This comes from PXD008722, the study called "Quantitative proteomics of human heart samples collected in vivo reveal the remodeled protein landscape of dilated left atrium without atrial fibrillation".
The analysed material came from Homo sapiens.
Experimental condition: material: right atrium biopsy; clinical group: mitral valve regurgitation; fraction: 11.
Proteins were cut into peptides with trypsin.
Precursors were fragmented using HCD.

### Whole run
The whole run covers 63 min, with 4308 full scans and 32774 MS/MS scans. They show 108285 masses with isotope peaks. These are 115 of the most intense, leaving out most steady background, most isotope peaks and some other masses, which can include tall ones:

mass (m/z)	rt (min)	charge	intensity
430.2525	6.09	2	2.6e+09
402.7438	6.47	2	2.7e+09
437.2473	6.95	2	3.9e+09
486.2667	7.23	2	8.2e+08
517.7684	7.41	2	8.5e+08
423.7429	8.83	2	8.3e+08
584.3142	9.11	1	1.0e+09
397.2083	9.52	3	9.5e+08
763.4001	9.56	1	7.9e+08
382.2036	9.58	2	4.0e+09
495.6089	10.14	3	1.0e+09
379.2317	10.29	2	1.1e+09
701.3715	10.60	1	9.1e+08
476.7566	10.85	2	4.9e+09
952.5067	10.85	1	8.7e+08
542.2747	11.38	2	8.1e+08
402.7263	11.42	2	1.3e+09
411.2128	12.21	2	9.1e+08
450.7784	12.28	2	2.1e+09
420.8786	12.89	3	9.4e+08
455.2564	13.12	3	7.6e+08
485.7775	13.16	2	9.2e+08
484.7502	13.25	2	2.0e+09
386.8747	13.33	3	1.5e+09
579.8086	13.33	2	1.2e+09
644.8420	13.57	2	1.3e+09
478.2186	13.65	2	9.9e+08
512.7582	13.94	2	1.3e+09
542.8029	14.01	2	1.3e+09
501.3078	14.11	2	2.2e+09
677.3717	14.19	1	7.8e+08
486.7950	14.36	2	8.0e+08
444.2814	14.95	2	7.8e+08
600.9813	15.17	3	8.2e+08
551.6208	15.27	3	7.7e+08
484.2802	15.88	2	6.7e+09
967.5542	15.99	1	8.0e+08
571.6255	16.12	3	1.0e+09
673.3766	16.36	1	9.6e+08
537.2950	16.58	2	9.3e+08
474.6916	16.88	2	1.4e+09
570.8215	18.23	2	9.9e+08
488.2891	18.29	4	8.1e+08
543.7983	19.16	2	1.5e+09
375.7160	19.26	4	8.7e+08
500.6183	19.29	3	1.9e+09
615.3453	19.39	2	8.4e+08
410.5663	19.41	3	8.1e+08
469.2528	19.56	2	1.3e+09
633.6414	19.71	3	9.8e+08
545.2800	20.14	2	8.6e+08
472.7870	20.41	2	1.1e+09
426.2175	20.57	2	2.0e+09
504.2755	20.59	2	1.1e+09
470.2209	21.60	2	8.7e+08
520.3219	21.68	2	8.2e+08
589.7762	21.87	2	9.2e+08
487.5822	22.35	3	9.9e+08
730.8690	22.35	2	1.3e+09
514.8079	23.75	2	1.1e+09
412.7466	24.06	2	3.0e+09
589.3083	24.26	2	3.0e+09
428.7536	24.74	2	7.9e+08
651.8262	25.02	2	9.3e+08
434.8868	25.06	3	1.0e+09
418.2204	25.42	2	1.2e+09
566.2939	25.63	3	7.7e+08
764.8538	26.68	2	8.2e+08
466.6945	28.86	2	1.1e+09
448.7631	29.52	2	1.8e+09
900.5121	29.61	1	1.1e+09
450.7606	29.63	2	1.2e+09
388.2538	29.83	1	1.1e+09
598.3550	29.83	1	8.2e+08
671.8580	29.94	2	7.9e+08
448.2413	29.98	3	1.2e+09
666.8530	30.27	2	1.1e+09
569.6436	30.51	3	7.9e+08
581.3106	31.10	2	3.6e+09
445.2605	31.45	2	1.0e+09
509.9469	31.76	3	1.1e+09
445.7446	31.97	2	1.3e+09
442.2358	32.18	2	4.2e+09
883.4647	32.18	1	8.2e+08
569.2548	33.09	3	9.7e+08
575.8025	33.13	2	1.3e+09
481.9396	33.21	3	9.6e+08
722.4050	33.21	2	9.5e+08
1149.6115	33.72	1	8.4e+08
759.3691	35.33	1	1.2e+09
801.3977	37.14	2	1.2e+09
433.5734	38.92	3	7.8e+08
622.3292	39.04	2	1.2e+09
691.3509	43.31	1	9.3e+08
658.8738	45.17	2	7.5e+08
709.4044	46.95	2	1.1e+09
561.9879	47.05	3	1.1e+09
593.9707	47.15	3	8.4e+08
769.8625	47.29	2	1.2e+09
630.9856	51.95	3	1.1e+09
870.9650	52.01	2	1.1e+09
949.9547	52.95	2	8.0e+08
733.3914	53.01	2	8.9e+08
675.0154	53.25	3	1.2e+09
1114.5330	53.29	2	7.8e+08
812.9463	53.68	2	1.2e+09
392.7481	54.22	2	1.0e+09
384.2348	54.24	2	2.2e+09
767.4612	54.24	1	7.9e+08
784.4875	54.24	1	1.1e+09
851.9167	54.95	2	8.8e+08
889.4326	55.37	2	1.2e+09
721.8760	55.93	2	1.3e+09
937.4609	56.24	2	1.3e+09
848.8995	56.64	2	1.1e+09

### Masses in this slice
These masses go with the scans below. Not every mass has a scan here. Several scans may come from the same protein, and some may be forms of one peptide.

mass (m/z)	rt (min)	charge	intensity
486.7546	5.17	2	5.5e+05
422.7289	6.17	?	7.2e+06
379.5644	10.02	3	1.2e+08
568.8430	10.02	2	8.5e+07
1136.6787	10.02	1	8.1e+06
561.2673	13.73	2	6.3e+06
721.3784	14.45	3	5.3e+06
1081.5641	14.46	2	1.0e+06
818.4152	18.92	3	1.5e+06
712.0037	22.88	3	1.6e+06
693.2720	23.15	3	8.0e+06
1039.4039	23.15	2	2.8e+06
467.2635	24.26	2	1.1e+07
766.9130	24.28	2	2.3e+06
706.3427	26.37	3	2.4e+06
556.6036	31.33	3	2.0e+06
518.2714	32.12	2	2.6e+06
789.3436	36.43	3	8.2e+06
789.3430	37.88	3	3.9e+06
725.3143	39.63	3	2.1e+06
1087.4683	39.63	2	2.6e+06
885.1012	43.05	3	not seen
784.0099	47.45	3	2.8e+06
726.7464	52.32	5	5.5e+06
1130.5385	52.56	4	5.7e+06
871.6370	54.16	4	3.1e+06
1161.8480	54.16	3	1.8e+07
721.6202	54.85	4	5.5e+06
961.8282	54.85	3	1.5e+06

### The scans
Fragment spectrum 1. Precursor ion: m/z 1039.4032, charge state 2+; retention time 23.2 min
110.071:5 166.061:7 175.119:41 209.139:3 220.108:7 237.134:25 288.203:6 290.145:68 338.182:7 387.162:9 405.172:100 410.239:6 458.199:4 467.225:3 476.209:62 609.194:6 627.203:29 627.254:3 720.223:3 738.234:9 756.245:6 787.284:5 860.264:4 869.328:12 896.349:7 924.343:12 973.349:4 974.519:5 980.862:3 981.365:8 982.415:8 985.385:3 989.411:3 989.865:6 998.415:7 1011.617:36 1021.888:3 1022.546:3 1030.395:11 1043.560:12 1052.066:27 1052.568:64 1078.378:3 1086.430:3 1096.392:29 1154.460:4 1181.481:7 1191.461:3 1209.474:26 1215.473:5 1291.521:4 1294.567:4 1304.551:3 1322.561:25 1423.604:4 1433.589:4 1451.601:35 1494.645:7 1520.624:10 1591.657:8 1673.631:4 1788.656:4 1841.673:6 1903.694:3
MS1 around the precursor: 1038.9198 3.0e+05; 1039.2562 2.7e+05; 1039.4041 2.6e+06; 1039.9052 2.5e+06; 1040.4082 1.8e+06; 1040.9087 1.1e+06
Ions assigned: 405.172 is y3; 290.145 is y2; 476.209 is y4; 175.119 is y1; 1451.601 is b12; 1096.392 is b9; 627.203 is y5; 1209.474 is b10; 1322.561 is b11; 237.134 is b2; 924.343 is b7; 869.328 is y7; 1030.395 is prec-H2O²⁺; 387.162 is y3-H2O; 738.234 is y6-H2O; 982.415 is y8; 981.365 is b8; 338.182 is b3; 896.349 is a7; 1181.481 is a10; 609.194 is y5-H2O; 1841.673 is y15; 989.865 is y16²⁺; 756.245 is y6; 787.284 is b6; 110.071 is imm(H); 1294.567 is a11; 1291.521 is y11; 1433.589 is b12-H2O; 1154.460 is y10; 458.199 is y4-H2O; 1673.631 is b14; 1423.604 is a12; 1788.656 is b15; 627.254 is b5; 467.225 is b4; 1078.378 is b9-H2O; 980.862 is y16-H2O²⁺; 209.139 is a2; 1903.694 is b16; 1191.461 is b10-H2O; 1304.551 is b11-H2O
Shortlist:
1. VHTEC[Carbamidomethyl]C[Carbamidomethyl]HGDLLEC[Trioxidation]ADDR (confidence 0.90)

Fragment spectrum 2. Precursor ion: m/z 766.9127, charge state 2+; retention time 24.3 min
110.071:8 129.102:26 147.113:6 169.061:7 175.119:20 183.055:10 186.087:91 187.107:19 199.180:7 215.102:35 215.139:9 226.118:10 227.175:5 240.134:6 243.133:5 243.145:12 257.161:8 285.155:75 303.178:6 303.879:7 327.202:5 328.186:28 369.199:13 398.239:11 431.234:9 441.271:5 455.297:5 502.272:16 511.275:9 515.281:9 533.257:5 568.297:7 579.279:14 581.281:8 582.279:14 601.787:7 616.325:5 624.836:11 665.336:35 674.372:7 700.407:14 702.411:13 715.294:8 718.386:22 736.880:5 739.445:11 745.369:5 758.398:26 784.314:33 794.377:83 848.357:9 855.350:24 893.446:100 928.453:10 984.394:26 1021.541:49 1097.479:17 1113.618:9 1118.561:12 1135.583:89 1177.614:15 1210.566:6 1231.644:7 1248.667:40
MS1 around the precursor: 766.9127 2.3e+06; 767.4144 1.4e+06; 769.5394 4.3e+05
Ions assigned: 893.446 is y7; 186.087 is b2; 1135.583 is y9; 794.377 is y6; 285.155 is b3; 1021.541 is y8; 1248.667 is y10; 665.336 is y5; 758.398 is prec-NH3²⁺; 175.119 is y1; 502.272 is y4; 1118.561 is y9-NH3; 243.145 is internal NK; 624.836 is y10²⁺; 739.445 is b7; 398.239 is b4; 511.275 is y8²⁺; 431.234 is y3; 257.161 is a3; 1231.644 is y10-NH3; 169.061 is b2-NH3; 568.297 is y9²⁺; 674.372 is y11²⁺; 303.178 is y2; 616.325 is y10-NH3²⁺; 455.297 is internal VLNK; 327.202 is internal NVL
Shortlist:
1. ANVLNKVEYAQQR (confidence 0.99)

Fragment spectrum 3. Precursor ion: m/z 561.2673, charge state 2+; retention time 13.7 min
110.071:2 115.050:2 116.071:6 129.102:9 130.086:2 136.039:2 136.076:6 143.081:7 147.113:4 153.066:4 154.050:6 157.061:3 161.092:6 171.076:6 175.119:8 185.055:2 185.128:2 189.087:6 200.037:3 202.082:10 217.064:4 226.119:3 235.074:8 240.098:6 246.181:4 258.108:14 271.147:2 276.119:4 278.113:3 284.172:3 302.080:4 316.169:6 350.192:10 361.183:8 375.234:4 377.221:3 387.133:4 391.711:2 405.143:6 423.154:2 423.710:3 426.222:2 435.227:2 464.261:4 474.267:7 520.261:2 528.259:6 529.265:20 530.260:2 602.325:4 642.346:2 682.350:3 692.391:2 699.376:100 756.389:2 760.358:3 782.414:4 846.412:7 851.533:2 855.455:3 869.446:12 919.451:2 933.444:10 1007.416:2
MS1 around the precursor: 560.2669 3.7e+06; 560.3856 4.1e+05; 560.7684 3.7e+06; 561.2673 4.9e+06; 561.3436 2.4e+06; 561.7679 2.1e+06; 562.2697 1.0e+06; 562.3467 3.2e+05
Ions assigned: 699.376 is y6; 529.265 is prec-CH4SO²⁺; 258.108 is b3-H2O; 869.446 is y8-CH4SO; 350.192 is y6²⁺; 933.444 is y8; 235.074 is internal SM[Oxidation]; 175.119 is y1; 361.183 is y3; 474.267 is y4; 846.412 is y7; 161.092 is a2; 405.143 is b4-H2O; 189.087 is b2; 171.076 is b2-H2O; 782.414 is y7-CH4SO; 217.064 is internal SM[Oxidation]-H2O; 602.325 is y5; 276.119 is b3; 226.119 is internal PQ; 682.350 is y6-NH3; 423.710 is y7²⁺; 391.711 is y7-CH4SO²⁺; 423.154 is b4
Shortlist:
1. STSM[Oxidation]PQLGER (confidence 0.99)

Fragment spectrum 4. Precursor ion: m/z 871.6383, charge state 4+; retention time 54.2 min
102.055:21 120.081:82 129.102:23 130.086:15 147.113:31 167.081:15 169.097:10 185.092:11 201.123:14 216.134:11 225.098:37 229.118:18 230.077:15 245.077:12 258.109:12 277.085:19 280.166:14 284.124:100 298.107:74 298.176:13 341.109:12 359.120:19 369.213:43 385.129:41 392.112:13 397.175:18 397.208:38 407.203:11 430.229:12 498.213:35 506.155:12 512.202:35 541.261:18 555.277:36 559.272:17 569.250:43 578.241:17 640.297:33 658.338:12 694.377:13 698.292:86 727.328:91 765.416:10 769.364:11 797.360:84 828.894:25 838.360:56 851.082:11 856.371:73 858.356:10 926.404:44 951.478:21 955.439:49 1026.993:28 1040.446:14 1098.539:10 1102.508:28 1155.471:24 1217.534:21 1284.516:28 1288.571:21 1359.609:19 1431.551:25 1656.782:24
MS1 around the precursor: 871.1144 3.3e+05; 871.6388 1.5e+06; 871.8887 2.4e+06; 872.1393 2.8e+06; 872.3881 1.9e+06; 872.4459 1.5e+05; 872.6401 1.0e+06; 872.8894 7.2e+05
Ions assigned: 284.124 is internal PAD; 727.328 is y6; 698.292 is b6; 797.360 is b7; 120.081 is imm(F); 298.107 is y2; 856.371 is y7; 838.360 is y7-H2O; 955.439 is y8; 926.404 is b8; 569.250 is b5; 369.213 is internal PSLA; 385.129 is b3; 397.208 is internal PADL; 225.098 is b2; 555.277 is internal PSLAAD; 512.202 is y4; 498.213 is b4; 640.297 is y5; 147.113 is y1; 1284.516 is b11; 1026.993 is y19²⁺; 1102.508 is y9; 828.894 is y15²⁺; 1431.551 is b12; 1656.782 is y15; 1155.471 is b10; 129.102 is y1-H2O; 102.055 is imm(E); 1288.571 is y11; 1217.534 is y10; 1359.609 is y12; 277.085 is internal EM[Oxidation]; 359.120 is internal END; 397.175 is y3; 229.118 is internal EV; 578.241 is b10²⁺; 130.086 is y1-NH3; 230.077 is internal ND; 167.081 is internal PS-H2O; 1040.446 is b9; 280.166 is internal LPS-H2O; 201.123 is internal SL; 392.112 is internal DEM[Oxidation]; 298.176 is internal LPS; 341.109 is internal END-H2O; 258.109 is internal AAD; 430.229 is internal SKDV; 245.077 is internal DE; 506.155 is internal NDEM[Oxidation]; 185.092 is internal PS; 216.134 is internal SK; 769.364 is a7; 169.097 is internal PA
Shortlist:
1. SHC[Carbamidomethyl]IAEVENDEM[Oxidation]PADLPSLAADFVESKDVC[Trioxidation]K (confidence 0.90)

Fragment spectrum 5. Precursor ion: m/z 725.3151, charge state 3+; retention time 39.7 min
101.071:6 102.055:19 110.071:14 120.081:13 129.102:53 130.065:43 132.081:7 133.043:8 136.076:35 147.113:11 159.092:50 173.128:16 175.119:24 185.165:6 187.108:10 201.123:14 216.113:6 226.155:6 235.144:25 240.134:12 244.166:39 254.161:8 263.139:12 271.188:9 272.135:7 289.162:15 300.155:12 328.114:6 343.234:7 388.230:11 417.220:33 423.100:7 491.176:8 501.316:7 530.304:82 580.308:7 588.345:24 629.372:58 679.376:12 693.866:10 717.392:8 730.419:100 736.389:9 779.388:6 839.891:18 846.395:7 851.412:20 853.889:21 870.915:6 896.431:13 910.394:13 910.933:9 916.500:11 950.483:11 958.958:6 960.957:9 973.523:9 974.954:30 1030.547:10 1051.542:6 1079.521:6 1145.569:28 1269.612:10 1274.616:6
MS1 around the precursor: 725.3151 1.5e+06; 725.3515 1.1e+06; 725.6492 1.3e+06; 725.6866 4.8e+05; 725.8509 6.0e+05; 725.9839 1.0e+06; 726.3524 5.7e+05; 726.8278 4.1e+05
Ions assigned: 730.419 is y6; 530.304 is y4; 629.372 is y5; 159.092 is imm(W); 136.076 is imm(Y); 417.220 is y3; 1145.569 is y10; 235.144 is a2; 175.119 is y1; 102.055 is imm(E); 173.128 is internal TV-CO; 289.162 is y2; 201.123 is internal TV; 263.139 is b2; 916.500 is y7; 1030.547 is y9; 973.523 is y8; 133.043 is imm(C(cam)); 272.135 is y2-NH3; 423.100 is internal C[Carbamidomethyl]DM[Oxidation]; 1274.616 is y11; 101.071 is imm(Q)
Shortlist:
1. VYC[Carbamidomethyl]DM[Oxidation]NTEN[Deamidated]GGWTVIQNR (confidence 0.99)

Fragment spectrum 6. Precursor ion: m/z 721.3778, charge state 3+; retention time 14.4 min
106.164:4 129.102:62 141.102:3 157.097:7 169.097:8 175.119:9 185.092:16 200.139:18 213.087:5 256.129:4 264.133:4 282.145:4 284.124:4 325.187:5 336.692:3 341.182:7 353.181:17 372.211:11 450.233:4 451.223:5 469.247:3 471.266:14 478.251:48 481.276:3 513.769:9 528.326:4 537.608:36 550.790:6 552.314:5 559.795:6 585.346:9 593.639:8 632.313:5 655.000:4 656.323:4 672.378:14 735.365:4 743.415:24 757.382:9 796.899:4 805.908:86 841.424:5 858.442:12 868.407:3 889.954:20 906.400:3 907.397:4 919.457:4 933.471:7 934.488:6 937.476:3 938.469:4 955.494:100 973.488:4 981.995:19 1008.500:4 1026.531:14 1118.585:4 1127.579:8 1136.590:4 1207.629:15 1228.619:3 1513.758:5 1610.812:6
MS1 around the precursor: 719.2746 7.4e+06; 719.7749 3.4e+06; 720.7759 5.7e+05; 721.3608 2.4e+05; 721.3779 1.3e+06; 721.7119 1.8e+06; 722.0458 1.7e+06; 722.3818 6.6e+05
Ions assigned: 955.494 is y9; 805.908 is y16²⁺; 478.251 is y9²⁺; 743.415 is y7; 889.954 is y18²⁺; 981.995 is y20²⁺; 200.139 is b2; 353.181 is internal PSPA; 185.092 is internal PS; 1207.629 is b13; 1026.531 is y10; 672.378 is y6; 858.442 is y8; 372.211 is y7²⁺; 757.382 is y15²⁺; 513.769 is y10²⁺; 585.346 is y5; 175.119 is y1; 169.097 is internal PA; 1127.579 is y11; 933.471 is y19²⁺; 157.097 is internal PS-CO; 1610.812 is y16; 559.795 is b12-H2O²⁺; 841.424 is y17²⁺; 552.314 is b6; 213.087 is internal PD; 1513.758 is y15; 325.187 is b7²⁺; 973.488 is y20-NH3²⁺; 1136.590 is b12; 655.000 is y20³⁺; 282.145 is internal PSP; 264.133 is internal PSP-H2O; 256.129 is internal SPA; 284.124 is internal APD; 528.326 is y4; 450.233 is internal PSPAP; 796.899 is y16-H2O²⁺; 938.469 is y9-NH3; 1118.585 is b12-H2O; 141.102 is internal PA-CO; 481.276 is b5; 937.476 is y9-H2O; 1228.619 is y12; 469.247 is y9-H2O²⁺; 336.692 is y6²⁺
Shortlist:
1. AKPSPAPPSTTTAPDASGPQKR (confidence 0.99)

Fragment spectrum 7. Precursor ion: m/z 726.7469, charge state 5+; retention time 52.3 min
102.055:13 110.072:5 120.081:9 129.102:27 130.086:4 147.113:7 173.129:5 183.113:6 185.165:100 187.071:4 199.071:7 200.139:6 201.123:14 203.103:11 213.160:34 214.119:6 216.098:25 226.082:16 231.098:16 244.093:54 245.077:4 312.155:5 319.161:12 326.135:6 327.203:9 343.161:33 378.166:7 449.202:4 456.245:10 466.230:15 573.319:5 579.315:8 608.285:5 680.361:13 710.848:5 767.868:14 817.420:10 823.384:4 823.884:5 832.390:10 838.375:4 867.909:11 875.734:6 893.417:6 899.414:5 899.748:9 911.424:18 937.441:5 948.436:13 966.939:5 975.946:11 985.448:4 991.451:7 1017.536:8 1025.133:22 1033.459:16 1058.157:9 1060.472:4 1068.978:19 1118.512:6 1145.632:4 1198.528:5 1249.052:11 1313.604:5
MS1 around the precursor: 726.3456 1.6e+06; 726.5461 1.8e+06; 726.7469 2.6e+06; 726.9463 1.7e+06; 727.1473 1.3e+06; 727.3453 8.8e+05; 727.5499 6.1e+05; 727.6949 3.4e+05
Ions assigned: 185.165 is a2; 244.093 is internal NE; 213.160 is b2; 343.161 is internal VNE; 129.102 is y1-H2O; 216.098 is internal NE-CO; 1025.133 is y27³⁺; 1068.978 is y19²⁺; 911.424 is y16²⁺; 1033.459 is y18²⁺; 226.082 is internal NE-H2O; 231.098 is internal TE; 466.230 is y4; 201.123 is internal VT; 767.868 is y13²⁺; 680.361 is y6; 948.436 is y25³⁺; 102.055 is imm(E); 319.161 is y3; 975.946 is y17²⁺; 867.909 is y15²⁺; 1249.052 is y22²⁺; 203.103 is internal TE-CO; 817.420 is y7; 456.245 is b4; 832.390 is y14²⁺; 899.748 is y24³⁺ 13C; 120.081 is imm(F); 327.203 is b3; 1058.157 is y28³⁺; 1017.536 is y9; 579.315 is y5; 147.113 is y1; 991.451 is y26³⁺; 378.166 is internal TEF; 214.119 is internal VN; 875.734 is y23³⁺; 200.139 is internal AK; 183.113 is internal VT-H2O; 1118.512 is y20²⁺; 1198.528 is y21²⁺; 173.129 is internal VT-CO; 966.939 is y17-H2O²⁺; 823.884 is y14-NH3²⁺; 573.319 is y10²⁺; 110.072 is imm(H); 899.414 is y24³⁺; 710.848 is y12²⁺; 245.077 is internal DE; 1060.472 is y19-NH3²⁺; 823.384 is y14-H2O²⁺; 130.086 is y1-NH3; 449.202 is y4-NH3; 187.071 is internal AD; 1145.632 is y10
Shortlist:
1. LVNEVTEFAKTC[Carbamidomethyl]VADESAENC[Carbamidomethyl]DKSLHTLFGDK as its M+2 isotope (confidence 0.99)

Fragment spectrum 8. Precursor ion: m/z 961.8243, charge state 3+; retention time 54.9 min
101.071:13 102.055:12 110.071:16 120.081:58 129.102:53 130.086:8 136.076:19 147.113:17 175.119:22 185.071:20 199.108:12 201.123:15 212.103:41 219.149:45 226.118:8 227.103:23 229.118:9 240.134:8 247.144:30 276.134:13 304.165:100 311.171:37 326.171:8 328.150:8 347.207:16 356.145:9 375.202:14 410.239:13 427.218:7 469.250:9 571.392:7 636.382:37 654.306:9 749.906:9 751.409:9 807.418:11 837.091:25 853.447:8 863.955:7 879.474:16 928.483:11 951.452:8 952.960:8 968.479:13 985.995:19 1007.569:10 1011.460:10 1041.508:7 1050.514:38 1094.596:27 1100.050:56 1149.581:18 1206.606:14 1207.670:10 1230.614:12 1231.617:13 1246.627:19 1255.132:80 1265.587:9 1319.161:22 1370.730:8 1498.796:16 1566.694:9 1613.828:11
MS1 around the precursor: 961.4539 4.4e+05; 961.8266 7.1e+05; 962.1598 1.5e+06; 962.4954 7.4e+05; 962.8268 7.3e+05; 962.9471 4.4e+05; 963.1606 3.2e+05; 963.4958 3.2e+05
Ions assigned: 304.165 is b3; 1255.132 is y21²⁺; 120.081 is imm(F); 1100.050 is y18²⁺; 219.149 is a2; 212.103 is internal PN; 1050.514 is y17²⁺; 636.382 is y5; 311.171 is internal PNV; 247.144 is b2; 1094.596 is y9; 1319.161 is y23²⁺; 175.119 is y1; 985.995 is y16²⁺; 1246.627 is y21-NH3²⁺; 136.076 is imm(Y); 1149.581 is y19²⁺; 879.474 is y7; 347.207 is a4; 1498.796 is y12; 201.123 is internal LS; 1206.606 is y20²⁺; 375.202 is b4; 276.134 is internal FGA; 101.071 is imm(Q); 410.239 is internal PNVV; 102.055 is imm(E); 928.483 is y15²⁺; 807.418 is y13²⁺; 1613.828 is y13; 1007.569 is y8; 1207.670 is y10; 229.118 is internal VE; 654.306 is internal PNVVED; 749.906 is y12²⁺; 751.409 is y6; 226.118 is internal GAP; 1370.730 is y11; 1041.508 is y17-H2O²⁺; 863.955 is y14²⁺
Shortlist:
1. VFGAPNVVEDEIDQYLSKQDGKIYR (confidence 0.99)

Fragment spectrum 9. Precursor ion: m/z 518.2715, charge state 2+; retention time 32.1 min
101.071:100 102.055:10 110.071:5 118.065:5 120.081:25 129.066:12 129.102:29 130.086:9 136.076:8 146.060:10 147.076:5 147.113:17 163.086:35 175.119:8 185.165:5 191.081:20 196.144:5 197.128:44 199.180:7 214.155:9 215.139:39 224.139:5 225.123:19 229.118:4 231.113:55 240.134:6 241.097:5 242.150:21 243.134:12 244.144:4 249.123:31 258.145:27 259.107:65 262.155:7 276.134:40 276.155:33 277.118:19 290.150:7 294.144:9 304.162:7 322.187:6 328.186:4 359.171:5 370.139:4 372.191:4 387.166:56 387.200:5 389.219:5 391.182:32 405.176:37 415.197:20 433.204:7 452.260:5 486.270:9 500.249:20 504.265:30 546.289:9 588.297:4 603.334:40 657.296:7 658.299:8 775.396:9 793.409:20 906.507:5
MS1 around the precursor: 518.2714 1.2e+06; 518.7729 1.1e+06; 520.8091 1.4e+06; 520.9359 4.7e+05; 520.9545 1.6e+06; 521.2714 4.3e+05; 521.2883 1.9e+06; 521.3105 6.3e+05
Ions assigned: 603.334 is y5; 215.139 is a2; 276.155 is y2; 391.182 is y3; 504.265 is y4; 129.102 is y1-H2O; 258.145 is y2-H2O; 793.409 is y6; 415.197 is b3-H2O; 225.123 is b2-H2O; 147.113 is y1; 243.134 is b2; 102.055 is a1; 775.396 is y6-H2O; 130.086 is y1-NH3; 433.204 is b3; 328.186 is internal VID
Shortlist:
1. ELW[Trp->Kynurenin]VIDEK (confidence 0.90)

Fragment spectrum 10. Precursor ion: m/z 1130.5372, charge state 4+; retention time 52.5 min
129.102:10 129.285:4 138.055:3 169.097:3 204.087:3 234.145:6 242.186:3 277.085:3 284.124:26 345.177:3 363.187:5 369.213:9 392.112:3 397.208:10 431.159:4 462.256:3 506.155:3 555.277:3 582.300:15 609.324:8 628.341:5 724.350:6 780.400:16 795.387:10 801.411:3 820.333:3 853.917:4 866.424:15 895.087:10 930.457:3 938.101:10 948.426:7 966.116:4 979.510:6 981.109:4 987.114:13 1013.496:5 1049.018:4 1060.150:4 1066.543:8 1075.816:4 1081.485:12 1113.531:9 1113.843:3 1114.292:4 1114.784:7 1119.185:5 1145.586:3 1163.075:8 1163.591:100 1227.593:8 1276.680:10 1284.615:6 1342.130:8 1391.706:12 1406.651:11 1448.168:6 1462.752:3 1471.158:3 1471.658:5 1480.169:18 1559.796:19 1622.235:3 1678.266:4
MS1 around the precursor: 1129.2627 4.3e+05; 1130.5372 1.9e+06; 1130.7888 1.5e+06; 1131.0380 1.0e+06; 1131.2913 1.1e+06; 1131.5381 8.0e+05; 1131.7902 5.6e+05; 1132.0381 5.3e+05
Ions assigned: 1163.591 is y11; 284.124 is internal PAD; 1559.796 is y15; 1480.169 is b24²⁺; 780.400 is y15²⁺; 582.300 is y11²⁺; 866.424 is y8; 987.114 is b24³⁺; 1081.485 is b27³⁺; 1391.706 is y13; 1406.651 is b23²⁺; 397.208 is internal PADL; 129.102 is y1-H2O; 795.387 is y7; 1276.680 is y12; 938.101 is b23³⁺; 895.087 is b22³⁺; 369.213 is internal PSLA; 1113.531 is b18²⁺; 609.324 is y5; 1066.543 is y10; 1227.593 is b20²⁺; 1163.075 is b19²⁺; 1342.130 is b22²⁺; 948.426 is b7; 724.350 is y6; 979.510 is y9; 1284.615 is b21²⁺; 234.145 is y2; 1471.658 is b24-NH3²⁺; 1013.496 is b16²⁺; 1119.185 is b28³⁺; 363.187 is y3; 431.159 is internal M[Oxidation]PAD; 853.917 is y16²⁺; 1678.266 is b28²⁺; 1049.018 is b17²⁺; 1114.292 is prec-CH4SO⁴⁺; 1145.586 is y11-H2O; 242.186 is b2; 277.085 is internal EM[Oxidation]; 555.277 is internal PSLAAD; 169.097 is internal PA; 462.256 is y4; 506.155 is internal NDEM[Oxidation]; 820.333 is b6; 392.112 is internal DEM[Oxidation]; 1471.158 is b24-H2O²⁺; 345.177 is y3-H2O; 1462.752 is y14
Shortlist:
1. LKEC[Carbamidomethyl]C[Carbamidomethyl]EKPLLEKSHC[Carbamidomethyl]IAEVENDEM[Oxidation]PADLPSLAADFVESK as its M+1 isotope (confidence 0.99)

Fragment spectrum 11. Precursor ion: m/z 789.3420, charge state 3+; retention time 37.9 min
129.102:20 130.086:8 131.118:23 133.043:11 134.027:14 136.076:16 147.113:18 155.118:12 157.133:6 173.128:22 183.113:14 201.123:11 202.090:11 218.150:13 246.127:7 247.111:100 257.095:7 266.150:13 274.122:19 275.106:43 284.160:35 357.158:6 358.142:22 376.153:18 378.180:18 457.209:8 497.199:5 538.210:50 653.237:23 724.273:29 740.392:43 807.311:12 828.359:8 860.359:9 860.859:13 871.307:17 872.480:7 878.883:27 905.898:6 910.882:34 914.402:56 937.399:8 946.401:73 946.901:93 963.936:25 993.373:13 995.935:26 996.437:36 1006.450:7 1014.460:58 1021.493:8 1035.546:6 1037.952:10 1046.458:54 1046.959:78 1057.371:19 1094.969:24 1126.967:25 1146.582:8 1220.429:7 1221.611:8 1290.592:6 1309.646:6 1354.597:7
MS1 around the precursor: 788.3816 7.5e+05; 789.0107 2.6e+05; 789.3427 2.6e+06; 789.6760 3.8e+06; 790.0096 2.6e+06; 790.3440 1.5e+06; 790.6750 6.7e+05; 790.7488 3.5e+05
Ions assigned: -
Shortlist: unidentified

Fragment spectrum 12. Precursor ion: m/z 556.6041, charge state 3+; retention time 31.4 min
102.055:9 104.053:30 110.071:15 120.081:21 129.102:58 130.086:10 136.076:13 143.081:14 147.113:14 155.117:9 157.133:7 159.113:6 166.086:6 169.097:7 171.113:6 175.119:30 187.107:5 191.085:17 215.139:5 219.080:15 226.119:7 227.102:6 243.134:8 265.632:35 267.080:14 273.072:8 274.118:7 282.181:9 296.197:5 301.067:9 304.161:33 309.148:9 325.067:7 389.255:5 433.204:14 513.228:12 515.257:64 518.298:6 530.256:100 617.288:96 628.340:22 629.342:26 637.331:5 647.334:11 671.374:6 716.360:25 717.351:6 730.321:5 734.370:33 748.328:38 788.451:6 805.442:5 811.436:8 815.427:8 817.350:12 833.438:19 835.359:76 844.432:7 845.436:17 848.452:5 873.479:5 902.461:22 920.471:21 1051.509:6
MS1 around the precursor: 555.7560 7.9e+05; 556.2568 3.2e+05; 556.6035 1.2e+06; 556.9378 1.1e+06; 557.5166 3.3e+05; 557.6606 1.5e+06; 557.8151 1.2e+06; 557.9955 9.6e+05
Ions assigned: 530.256 is y4; 617.288 is y5; 835.359 is y7; 748.328 is y6; 265.632 is y4²⁺; 304.161 is y2; 734.370 is b6; 104.053 is imm(M); 175.119 is y1; 716.360 is b6-H2O; 902.461 is b8-H2O; 920.471 is b8; 120.081 is imm(F); 833.438 is b7; 191.085 is internal SM-CO; 219.080 is internal SM; 433.204 is y3; 817.350 is y7-H2O; 513.228 is y4-NH3; 647.334 is b5; 102.055 is imm(E); 309.148 is y5²⁺; 815.427 is b7-H2O; 243.134 is internal LE; 169.097 is internal SV-H2O; 717.351 is b6-NH3; 518.298 is b4; 227.102 is internal PE; 1051.509 is b9; 159.113 is internal SV-CO; 215.139 is internal LE-CO; 187.107 is internal SV; 389.255 is b3; 805.442 is a7; 730.321 is y6-H2O
Shortlist:
1. KFLEESVSMSPEER (confidence 0.99)

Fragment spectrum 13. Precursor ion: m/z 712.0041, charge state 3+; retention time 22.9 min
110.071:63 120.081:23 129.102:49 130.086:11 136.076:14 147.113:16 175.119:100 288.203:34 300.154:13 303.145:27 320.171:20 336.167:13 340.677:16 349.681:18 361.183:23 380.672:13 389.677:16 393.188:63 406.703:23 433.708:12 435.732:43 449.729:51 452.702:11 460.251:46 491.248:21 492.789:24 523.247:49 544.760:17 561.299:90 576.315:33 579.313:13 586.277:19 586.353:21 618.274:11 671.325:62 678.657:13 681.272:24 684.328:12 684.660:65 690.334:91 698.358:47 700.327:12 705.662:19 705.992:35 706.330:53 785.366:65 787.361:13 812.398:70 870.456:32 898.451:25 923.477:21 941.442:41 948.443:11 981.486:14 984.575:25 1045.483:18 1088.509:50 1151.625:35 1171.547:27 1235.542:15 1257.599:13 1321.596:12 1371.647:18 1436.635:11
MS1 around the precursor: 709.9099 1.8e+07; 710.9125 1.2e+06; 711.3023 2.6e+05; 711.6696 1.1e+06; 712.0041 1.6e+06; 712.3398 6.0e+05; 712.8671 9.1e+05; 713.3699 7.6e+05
Ions assigned: 175.119 is y1; 690.334 is prec-CH4SO³⁺; 561.299 is y5; 812.398 is y7; 785.366 is b6; 110.071 is imm(H); 393.188 is b6²⁺; 671.325 is b5; 706.330 is prec-NH3³⁺ 13C; 449.729 is b7²⁺; 1088.509 is y9; 523.247 is b8²⁺; 698.358 is y6; 460.251 is y4; 941.442 is y8; 705.992 is prec-NH3³⁺; 870.456 is a7; 303.145 is b2-NH3; 1171.547 is y10-CH4SO; 898.451 is b7; 120.081 is imm(F); 406.703 is y7²⁺; 361.183 is y3; 320.171 is b2; 705.662 is prec-H2O³⁺; 586.277 is y10-CH4SO²⁺; 1371.647 is b11-CH4SO; 349.681 is y6²⁺; 1045.483 is b8; 544.760 is y9²⁺; 340.677 is y6-H2O²⁺; 1235.542 is y10; 981.486 is b8-CH4SO; 136.076 is imm(Y); 336.167 is b5²⁺; 1257.599 is b10-CH4SO; 1321.596 is b10; 618.274 is y10²⁺
Shortlist:
1. YRHVDNIM[Oxidation]FENHTVADR as its M+1 isotope (confidence 0.99)

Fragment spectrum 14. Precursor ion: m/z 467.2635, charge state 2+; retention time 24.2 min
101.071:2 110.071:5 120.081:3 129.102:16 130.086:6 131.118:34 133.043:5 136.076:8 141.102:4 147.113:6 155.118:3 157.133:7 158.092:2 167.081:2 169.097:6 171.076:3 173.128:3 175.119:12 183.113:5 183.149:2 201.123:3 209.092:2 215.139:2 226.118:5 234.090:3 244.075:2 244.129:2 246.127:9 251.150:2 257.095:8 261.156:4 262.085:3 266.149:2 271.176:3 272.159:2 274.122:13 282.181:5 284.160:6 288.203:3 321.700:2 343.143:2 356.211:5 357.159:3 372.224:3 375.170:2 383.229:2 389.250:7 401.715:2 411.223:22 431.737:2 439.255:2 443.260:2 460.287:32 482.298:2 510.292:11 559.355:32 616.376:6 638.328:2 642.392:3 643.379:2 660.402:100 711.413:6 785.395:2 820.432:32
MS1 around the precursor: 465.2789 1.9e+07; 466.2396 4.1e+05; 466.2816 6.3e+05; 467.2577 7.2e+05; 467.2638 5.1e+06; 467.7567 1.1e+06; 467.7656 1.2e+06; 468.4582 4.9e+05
Ions assigned: 660.402 is y6; 460.287 is y4; 559.355 is y5; 820.432 is y7; 274.122 is b2; 175.119 is y1; 246.127 is a2; 389.250 is y3; 133.043 is imm(C(cam)); 183.113 is internal TV-H2O; 271.176 is y2-NH3; 642.392 is y6-H2O; 288.203 is y2; 262.085 is internal C[Carbamidomethyl]T; 173.128 is internal TV-CO; 372.224 is y3-NH3; 357.159 is b3-H2O; 201.123 is internal TV; 234.090 is internal C[Carbamidomethyl]T-CO; 443.260 is y4-NH3; 375.170 is b3; 401.715 is y7-H2O²⁺; 244.075 is internal C[Carbamidomethyl]T-H2O; 158.092 is y1-NH3; 643.379 is y6-NH3; 321.700 is y6-H2O²⁺; 215.139 is internal TL; 272.159 is internal TVA
Shortlist:
1. LC[Carbamidomethyl]TVATLR (confidence 0.99)

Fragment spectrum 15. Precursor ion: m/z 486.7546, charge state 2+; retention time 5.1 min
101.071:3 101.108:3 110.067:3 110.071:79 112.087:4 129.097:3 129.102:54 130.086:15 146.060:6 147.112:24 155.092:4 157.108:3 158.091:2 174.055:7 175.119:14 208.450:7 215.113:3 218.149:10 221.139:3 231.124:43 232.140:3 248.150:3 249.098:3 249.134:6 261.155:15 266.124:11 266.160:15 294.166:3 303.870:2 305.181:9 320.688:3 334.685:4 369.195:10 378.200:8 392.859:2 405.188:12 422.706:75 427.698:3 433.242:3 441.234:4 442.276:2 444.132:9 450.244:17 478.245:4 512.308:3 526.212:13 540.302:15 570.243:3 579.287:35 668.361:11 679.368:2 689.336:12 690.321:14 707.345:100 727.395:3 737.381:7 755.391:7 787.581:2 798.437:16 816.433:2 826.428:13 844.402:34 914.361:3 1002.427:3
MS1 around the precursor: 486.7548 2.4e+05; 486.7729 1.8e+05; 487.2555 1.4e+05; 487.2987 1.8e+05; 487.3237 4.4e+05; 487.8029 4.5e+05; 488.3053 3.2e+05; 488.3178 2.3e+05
Ions assigned: 707.345 is y6; 110.071 is imm(H); 422.706 is y7²⁺; 579.287 is y5; 844.402 is y7; 450.244 is y4; 266.160 is b2; 690.321 is y6-NH3; 175.119 is y1; 689.336 is y6-H2O; 266.124 is internal HQ; 249.134 is b2-NH3; 112.087 is imm(R-NH3); 157.108 is y1-H2O; 248.150 is b2-H2O; 101.108 is a1; 215.113 is y2-NH3; 101.071 is imm(Q); 232.140 is y2; 158.091 is y1-NH3
Shortlist:
1. KHQEFAGR (confidence 0.99)
Looks chimeric with: RHFVQSAK [z=2] - 147.112 is y1; 218.149 is y2; 294.166 is b2; 305.181 is y3; 433.242 is y4; 441.234 is b3; 540.302 is b4; 668.361 is b5; 755.391 is b6; 816.433 is y7; 826.428 is b7

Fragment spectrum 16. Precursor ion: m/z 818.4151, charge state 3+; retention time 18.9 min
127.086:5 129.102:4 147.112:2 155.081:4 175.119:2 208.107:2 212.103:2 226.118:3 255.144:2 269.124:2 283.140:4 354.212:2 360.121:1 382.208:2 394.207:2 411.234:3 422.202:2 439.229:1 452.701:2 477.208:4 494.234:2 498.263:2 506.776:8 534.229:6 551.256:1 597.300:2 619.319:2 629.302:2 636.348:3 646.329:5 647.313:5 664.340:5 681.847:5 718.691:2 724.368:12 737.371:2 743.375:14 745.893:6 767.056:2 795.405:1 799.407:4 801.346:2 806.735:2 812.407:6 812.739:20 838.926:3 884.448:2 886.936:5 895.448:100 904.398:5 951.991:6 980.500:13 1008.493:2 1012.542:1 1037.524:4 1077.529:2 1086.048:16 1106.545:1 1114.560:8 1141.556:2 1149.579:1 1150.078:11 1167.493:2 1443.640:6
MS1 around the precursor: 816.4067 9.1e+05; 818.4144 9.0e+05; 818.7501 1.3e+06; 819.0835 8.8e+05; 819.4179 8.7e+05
Ions assigned: 895.448 is y19²⁺; 812.739 is prec-NH3³⁺; 1086.048 is y23²⁺; 743.375 is y24³⁺; 980.500 is y21²⁺; 1150.078 is y25²⁺; 1114.560 is y24²⁺; 951.991 is y20²⁺; 745.893 is y16²⁺; 812.407 is prec-H2O³⁺; 534.229 is b7-NH3; 127.086 is a2; 647.313 is b8-NH3; 664.340 is b8; 886.936 is y19-NH3²⁺; 681.847 is y15²⁺; 646.329 is b8-H2O; 155.081 is b2; 477.208 is b6-NH3; 799.407 is y26³⁺; 1037.524 is y22²⁺; 283.140 is b4; 636.348 is a8; 838.926 is y18²⁺; 226.118 is b3; 494.234 is b6; 1077.529 is y23-NH3²⁺; 1141.556 is y25-NH3²⁺; 767.056 is y25³⁺; 212.103 is internal PN; 269.124 is internal GPN; 354.212 is internal KGPA; 255.144 is y2-NH3; 382.208 is internal PNGI; 175.119 is y1; 208.107 is b3-H2O; 551.256 is b7; 795.405 is y9
Shortlist:
1. GPAGPNGIP[Oxidation]GEKGPAGERGAP[Oxidation]GPAGPR (confidence 0.35)

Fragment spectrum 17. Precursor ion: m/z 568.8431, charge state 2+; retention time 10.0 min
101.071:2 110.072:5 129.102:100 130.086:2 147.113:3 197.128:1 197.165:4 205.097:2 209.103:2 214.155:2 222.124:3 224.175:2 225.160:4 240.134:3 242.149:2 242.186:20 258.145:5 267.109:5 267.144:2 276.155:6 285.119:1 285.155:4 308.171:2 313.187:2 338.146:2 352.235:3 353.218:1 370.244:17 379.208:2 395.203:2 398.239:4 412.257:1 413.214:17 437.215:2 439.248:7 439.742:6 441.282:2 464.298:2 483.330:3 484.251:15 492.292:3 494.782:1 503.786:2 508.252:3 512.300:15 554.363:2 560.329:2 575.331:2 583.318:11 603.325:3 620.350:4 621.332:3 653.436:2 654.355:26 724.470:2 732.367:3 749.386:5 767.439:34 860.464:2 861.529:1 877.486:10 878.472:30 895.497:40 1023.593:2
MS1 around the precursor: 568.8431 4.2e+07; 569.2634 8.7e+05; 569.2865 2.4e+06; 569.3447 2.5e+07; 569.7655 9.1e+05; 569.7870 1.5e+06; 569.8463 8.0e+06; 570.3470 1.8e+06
Ions assigned: 129.102 is y1-H2O; 895.497 is y8; 767.439 is y7; 878.472 is y8-NH3; 654.355 is y6; 242.186 is b2; 413.214 is y3; 370.244 is b3; 484.251 is y4; 512.300 is y9²⁺; 583.318 is y5; 877.486 is y8-H2O; 439.248 is y8-H2O²⁺; 276.155 is y2; 439.742 is y8-NH3²⁺; 110.072 is imm(H); 258.145 is y2-H2O; 267.109 is internal HE; 225.160 is b2-NH3; 352.235 is b3-H2O; 147.113 is y1; 483.330 is b4; 242.149 is internal QL; 338.146 is internal AHE; 209.103 is internal AH; 379.208 is internal AVAH; 313.187 is internal QLA; 224.175 is b2-H2O; 503.786 is y9-NH3²⁺; 1023.593 is y9; 560.329 is prec-NH3²⁺; 214.155 is internal QL-CO; 395.203 is y3-H2O; 101.071 is imm(Q); 130.086 is y1-NH3; 724.470 is b7; 554.363 is b5; 441.282 is internal KQLA; 437.215 is internal VAHE; 308.171 is internal VAH; 653.436 is b6; 412.257 is internal QLAV; 861.529 is b8; 353.218 is b3-NH3
Shortlist:
1. LKQLAVAHEK (confidence 0.99)

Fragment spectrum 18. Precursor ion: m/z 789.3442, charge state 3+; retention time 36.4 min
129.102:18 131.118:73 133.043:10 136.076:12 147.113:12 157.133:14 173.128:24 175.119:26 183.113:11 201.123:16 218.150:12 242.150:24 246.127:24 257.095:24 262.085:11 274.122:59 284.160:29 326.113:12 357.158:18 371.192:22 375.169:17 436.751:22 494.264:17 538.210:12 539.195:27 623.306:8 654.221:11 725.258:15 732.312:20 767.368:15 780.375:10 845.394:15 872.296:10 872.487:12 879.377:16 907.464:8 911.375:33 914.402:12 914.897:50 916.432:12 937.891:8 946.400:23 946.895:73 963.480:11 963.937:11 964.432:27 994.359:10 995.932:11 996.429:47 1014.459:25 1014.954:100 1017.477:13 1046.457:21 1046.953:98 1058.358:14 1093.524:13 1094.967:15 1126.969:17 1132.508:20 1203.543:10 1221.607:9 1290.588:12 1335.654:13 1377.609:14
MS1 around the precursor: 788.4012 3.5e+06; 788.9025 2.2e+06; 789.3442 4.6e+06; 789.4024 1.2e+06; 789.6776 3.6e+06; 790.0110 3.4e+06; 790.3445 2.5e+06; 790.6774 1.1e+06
Ions assigned: -
Shortlist: no peptide assigned

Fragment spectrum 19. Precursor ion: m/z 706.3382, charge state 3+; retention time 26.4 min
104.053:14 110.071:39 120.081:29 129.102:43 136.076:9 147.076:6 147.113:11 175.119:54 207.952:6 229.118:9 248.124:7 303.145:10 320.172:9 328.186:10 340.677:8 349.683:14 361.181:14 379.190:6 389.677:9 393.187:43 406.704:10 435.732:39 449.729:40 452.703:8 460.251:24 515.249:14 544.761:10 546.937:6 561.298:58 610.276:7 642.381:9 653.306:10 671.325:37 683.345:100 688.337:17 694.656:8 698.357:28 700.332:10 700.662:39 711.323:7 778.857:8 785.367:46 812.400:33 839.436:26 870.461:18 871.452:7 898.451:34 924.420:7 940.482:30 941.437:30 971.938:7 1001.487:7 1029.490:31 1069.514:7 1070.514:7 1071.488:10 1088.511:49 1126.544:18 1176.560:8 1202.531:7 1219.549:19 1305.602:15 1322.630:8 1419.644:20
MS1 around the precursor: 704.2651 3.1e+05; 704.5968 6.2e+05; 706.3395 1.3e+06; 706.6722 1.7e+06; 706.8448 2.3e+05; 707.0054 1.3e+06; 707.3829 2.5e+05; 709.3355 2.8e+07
Ions assigned: 561.298 is y5; 175.119 is y1; 1088.511 is y9; 785.367 is b6; 393.187 is b6²⁺; 449.729 is b7²⁺; 700.662 is prec-NH3³⁺; 110.071 is imm(H); 671.325 is b5; 898.451 is b7; 812.400 is y7; 1029.490 is b8; 941.437 is y8; 120.081 is imm(F); 698.357 is y6; 460.251 is y4; 1419.644 is b11; 1219.549 is y10; 870.461 is a7; 1305.602 is b10; 349.683 is y6²⁺; 361.181 is y3; 104.053 is imm(M); 515.249 is b8²⁺; 406.704 is y7²⁺; 544.761 is y9²⁺; 1071.488 is y9-NH3; 700.332 is prec-H2O³⁺; 303.145 is b2-NH3; 653.306 is b10²⁺; 136.076 is imm(Y); 320.172 is b2; 229.118 is b3²⁺; 778.857 is b12²⁺; 1176.560 is b9; 340.677 is y6-H2O²⁺; 1202.531 is y10-NH3; 924.420 is y8-NH3; 971.938 is b16²⁺; 610.276 is y10²⁺
Shortlist:
1. YRHVDNIMFENHTVADR (confidence 0.99)

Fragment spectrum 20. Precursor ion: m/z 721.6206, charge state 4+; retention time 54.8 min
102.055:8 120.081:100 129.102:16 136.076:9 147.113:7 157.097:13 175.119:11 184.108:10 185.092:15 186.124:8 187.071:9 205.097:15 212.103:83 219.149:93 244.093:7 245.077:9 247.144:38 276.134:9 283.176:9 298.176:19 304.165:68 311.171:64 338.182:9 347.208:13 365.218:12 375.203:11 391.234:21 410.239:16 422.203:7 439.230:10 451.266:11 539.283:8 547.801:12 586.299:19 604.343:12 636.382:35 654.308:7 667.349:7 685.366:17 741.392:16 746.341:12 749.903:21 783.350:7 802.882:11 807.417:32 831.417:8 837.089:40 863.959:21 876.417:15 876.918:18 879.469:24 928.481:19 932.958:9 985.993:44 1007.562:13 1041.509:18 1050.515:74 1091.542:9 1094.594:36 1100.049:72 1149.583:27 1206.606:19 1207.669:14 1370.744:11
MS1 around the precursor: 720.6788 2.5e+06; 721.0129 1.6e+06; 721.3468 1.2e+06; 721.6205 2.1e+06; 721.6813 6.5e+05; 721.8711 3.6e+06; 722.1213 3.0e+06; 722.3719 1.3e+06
The same neutral mass as scan 8, in a different charge state and at about the same time. Recurring here: that scan's y13²⁺, y14²⁺, y15²⁺, y16²⁺, y17²⁺, y18²⁺, y19²⁺ and y20²⁺.
Ions assigned: 120.081 is imm(F); 219.149 is a2; 212.103 is internal PN; 1050.515 is y17²⁺; 1100.049 is y18²⁺; 304.165 is b3; 311.171 is internal PNV; 985.993 is y16²⁺; 837.089 is y21³⁺; 247.144 is b2; 1094.594 is y9; 636.382 is y5; 807.417 is y13²⁺; 1149.583 is y19²⁺; 879.469 is y7; 749.903 is y12²⁺; 863.959 is y14²⁺; 1206.606 is y20²⁺; 928.481 is y15²⁺; 586.299 is b6; 1041.509 is y17-H2O²⁺; 685.366 is b7; 410.239 is internal PNVV; 741.392 is y12-NH3²⁺; 205.097 is internal FG; 1207.669 is y10; 1007.562 is y8; 347.208 is a4; 547.801 is y9²⁺; 604.343 is y10²⁺; 1370.744 is y11; 375.203 is b4; 175.119 is y1; 451.266 is y3; 184.108 is internal PN-CO; 1091.542 is y18-NH3²⁺; 276.134 is internal FGA; 136.076 is imm(Y); 245.077 is internal ED; 338.182 is y2; 102.055 is imm(E); 186.124 is internal GK; 539.283 is y9-NH3²⁺; 244.093 is internal DQ; 667.349 is b7-H2O; 654.308 is internal PNVVED
Shortlist:
1. VFGAPNVVEDEIDQYLSKQDGKIYR (confidence 0.99)

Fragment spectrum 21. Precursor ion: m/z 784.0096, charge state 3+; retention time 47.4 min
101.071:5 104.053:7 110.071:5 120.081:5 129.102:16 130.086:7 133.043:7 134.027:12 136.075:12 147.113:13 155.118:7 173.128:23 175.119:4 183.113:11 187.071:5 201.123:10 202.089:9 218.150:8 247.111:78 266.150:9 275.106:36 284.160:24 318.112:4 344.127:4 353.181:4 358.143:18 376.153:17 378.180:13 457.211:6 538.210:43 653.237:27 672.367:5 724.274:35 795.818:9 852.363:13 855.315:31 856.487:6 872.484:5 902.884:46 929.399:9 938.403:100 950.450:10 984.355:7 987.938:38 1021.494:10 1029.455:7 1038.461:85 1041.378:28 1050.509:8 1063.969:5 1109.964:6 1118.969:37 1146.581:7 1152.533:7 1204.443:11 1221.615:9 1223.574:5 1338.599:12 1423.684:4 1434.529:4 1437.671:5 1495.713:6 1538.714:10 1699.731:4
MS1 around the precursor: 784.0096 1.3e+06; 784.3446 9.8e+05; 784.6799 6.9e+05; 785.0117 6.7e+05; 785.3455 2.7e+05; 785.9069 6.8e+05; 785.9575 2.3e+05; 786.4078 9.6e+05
Ions assigned: -
Shortlist: no reliable match

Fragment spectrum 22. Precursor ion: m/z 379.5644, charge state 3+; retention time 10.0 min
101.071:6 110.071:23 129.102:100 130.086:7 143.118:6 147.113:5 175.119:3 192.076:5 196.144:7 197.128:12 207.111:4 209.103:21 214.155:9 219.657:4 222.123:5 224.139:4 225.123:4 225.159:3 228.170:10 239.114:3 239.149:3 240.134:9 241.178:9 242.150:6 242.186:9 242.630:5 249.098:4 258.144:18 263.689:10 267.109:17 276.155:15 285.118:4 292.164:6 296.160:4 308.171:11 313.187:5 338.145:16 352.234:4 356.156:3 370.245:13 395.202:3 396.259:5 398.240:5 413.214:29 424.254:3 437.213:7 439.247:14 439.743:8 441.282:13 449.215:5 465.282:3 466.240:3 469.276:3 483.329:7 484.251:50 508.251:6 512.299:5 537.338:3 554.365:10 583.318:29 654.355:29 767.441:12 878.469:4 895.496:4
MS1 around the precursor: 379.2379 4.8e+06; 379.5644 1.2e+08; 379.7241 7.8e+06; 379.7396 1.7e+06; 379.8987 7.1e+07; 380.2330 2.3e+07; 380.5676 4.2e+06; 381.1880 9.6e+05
The same neutral mass as scan 17, in a different charge state and at about the same time. Recurring here: that scan's y2, y3, y4, y5, y6, y7, y8 and y9²⁺.
Ions assigned: 129.102 is y1-H2O; 484.251 is y4; 413.214 is y3; 654.355 is y6; 583.318 is y5; 110.071 is imm(H); 209.103 is internal AH; 258.144 is y2-H2O; 267.109 is internal HE; 338.145 is internal AHE; 276.155 is y2; 439.247 is y8-H2O²⁺; 441.282 is internal KQLA; 370.245 is b3; 767.441 is y7; 308.171 is internal VAH; 554.365 is b5; 242.186 is b2; 214.155 is internal QL-CO; 439.743 is y8-NH3²⁺; 437.213 is internal VAHE; 483.329 is b4; 130.086 is y1-NH3; 101.071 is imm(Q); 242.150 is internal QL; 292.164 is y5²⁺; 512.299 is y9²⁺; 147.113 is y1; 242.630 is y4²⁺; 313.187 is internal QLA; 207.111 is y3²⁺; 895.496 is y8; 878.469 is y8-NH3; 249.098 is internal HE-H2O; 352.234 is b3-H2O; 225.159 is b2-NH3; 466.240 is y4-H2O; 239.114 is internal HE-CO; 537.338 is b5-NH3; 395.202 is y3-H2O
Shortlist:
1. LKQLAVAHEK (confidence 0.99)

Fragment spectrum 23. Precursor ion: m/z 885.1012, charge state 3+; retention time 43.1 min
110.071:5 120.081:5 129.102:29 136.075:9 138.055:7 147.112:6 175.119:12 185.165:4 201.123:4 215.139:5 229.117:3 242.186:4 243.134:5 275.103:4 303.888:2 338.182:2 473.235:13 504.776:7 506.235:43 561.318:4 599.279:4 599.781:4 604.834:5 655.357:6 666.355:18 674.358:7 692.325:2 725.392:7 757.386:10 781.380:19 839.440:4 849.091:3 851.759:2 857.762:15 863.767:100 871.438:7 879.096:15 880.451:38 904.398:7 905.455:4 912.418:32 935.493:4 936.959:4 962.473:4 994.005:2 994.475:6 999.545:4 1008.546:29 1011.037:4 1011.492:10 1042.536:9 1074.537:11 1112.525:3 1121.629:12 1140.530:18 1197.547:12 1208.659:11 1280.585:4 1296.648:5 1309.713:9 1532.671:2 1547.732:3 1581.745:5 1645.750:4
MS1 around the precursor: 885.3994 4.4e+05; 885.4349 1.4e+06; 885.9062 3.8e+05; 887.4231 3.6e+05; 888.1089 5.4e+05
Ions assigned: 863.767 is prec-CH4SO³⁺; 506.235 is b4; 880.451 is y7; 912.418 is b8; 1008.546 is y8; 781.380 is y6; 1140.530 is b10; 666.355 is y5; 879.096 is prec-H2O³⁺; 1121.629 is y9; 1197.547 is b11; 175.119 is y1; 1208.659 is y10; 1074.537 is y19²⁺; 1011.492 is b9; 757.386 is y13²⁺; 1042.536 is y19-CH4SO²⁺; 136.075 is imm(Y); 1309.713 is y11; 504.776 is y8²⁺; 871.438 is y15²⁺; 725.392 is y13-CH4SO²⁺; 655.357 is y11²⁺; 994.475 is b18²⁺; 215.139 is internal LT; 1581.745 is b15-CH4SO; 604.834 is y10²⁺; 599.781 is b11²⁺ 13C; 599.279 is b11²⁺; 242.186 is internal LK; 201.123 is internal SL; 1280.585 is b12-CH4SO; 1645.750 is b15; 561.318 is y9²⁺; 936.959 is b17²⁺; 839.440 is y15-CH4SO²⁺; 275.103 is b2-H2O; 229.117 is internal VE; 338.182 is y2; 1532.671 is b14
Shortlist:
1. [Acetyl]-SYGRPPPDVEGM[Oxidation]TSLKVDNLTYR (confidence 0.99)

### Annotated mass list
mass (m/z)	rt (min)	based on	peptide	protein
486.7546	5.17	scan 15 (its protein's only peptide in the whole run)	KHQEFAGR	INTS13 (rests on one peptide)
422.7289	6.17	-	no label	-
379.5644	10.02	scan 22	LKQLAVAHEK	ETFDH
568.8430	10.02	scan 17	LKQLAVAHEK	ETFDH
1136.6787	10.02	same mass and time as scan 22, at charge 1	LKQLAVAHEK	ETFDH
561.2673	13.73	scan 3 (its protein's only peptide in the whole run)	STSM[Oxidation]PQLGER	PCTP (rests on one peptide)
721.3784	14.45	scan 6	AKPSPAPPSTTTAPDASGPQKR	PEX19
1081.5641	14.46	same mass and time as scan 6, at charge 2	AKPSPAPPSTTTAPDASGPQKR	PEX19
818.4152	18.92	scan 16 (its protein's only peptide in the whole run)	GPAGPNGIP[Oxidation]GEKGPAGERGAP[Oxidation]GPAGPR (only a guess)	COL3A1, if the peptide is right (rests on one peptide)
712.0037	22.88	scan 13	YRHVDNIM[Oxidation]FENHTVADR as its M+1 isotope	NPLOC4
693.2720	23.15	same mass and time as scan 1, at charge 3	VHTEC[Carbamidomethyl]C[Carbamidomethyl]HGDLLEC[Trioxidation]ADDR	ALB
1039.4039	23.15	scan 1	VHTEC[Carbamidomethyl]C[Carbamidomethyl]HGDLLEC[Trioxidation]ADDR	ALB
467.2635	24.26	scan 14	LC[Carbamidomethyl]TVATLR	ALB
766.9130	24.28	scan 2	ANVLNKVEYAQQR	TMEM9B
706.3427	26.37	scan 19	YRHVDNIMFENHTVADR	NPLOC4
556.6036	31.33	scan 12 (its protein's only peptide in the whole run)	KFLEESVSMSPEER	UCHL3 (rests on one peptide)
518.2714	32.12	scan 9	ELW[Trp->Kynurenin]VIDEK	ETFDH
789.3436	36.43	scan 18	no label	-
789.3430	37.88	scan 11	no label	-
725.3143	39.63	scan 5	VYC[Carbamidomethyl]DM[Oxidation]NTEN[Deamidated]GGWTVIQNR	FGB
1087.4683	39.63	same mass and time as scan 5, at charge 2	VYC[Carbamidomethyl]DM[Oxidation]NTEN[Deamidated]GGWTVIQNR	FGB
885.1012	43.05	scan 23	[Acetyl]-SYGRPPPDVEGM[Oxidation]TSLKVDNLTYR	SRSF2
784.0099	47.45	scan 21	no label	-
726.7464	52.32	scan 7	LVNEVTEFAKTC[Carbamidomethyl]VADESAENC[Carbamidomethyl]DKSLHTLFGDK as its M+2 isotope	ALB
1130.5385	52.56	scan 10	LKEC[Carbamidomethyl]C[Carbamidomethyl]EKPLLEKSHC[Carbamidomethyl]IAEVENDEM[Oxidation]PADLPSLAADFVESK as its M+1 isotope	ALB
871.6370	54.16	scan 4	SHC[Carbamidomethyl]IAEVENDEM[Oxidation]PADLPSLAADFVESKDVC[Trioxidation]K	ALB
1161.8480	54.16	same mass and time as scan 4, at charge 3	SHC[Carbamidomethyl]IAEVENDEM[Oxidation]PADLPSLAADFVESKDVC[Trioxidation]K	ALB
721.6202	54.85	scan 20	VFGAPNVVEDEIDQYLSKQDGKIYR	NPLOC4
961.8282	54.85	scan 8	VFGAPNVVEDEIDQYLSKQDGKIYR	NPLOC4

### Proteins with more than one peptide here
- Scans 1, 4, 7, 10 and 14: 5 peptides of Albumin (ALB, P02768). These scans cover residues 66-105, 265-281 and 299-341 of its 609 residues.
- Scans 8, 13, 19 and 20: 2 peptides of Nuclear protein localization protein 4 homolog (NPLOC4, Q8TAT6). These scans cover residues 99-123 and 220-236 of its 608 residues.
- Scans 9, 17 and 22: 2 peptides of Electron transfer flavoprotein-ubiquinone oxidoreductase, mitochondrial (ETFDH, Q16134). These scans cover residues 87-96 and 277-284 of its 617 residues.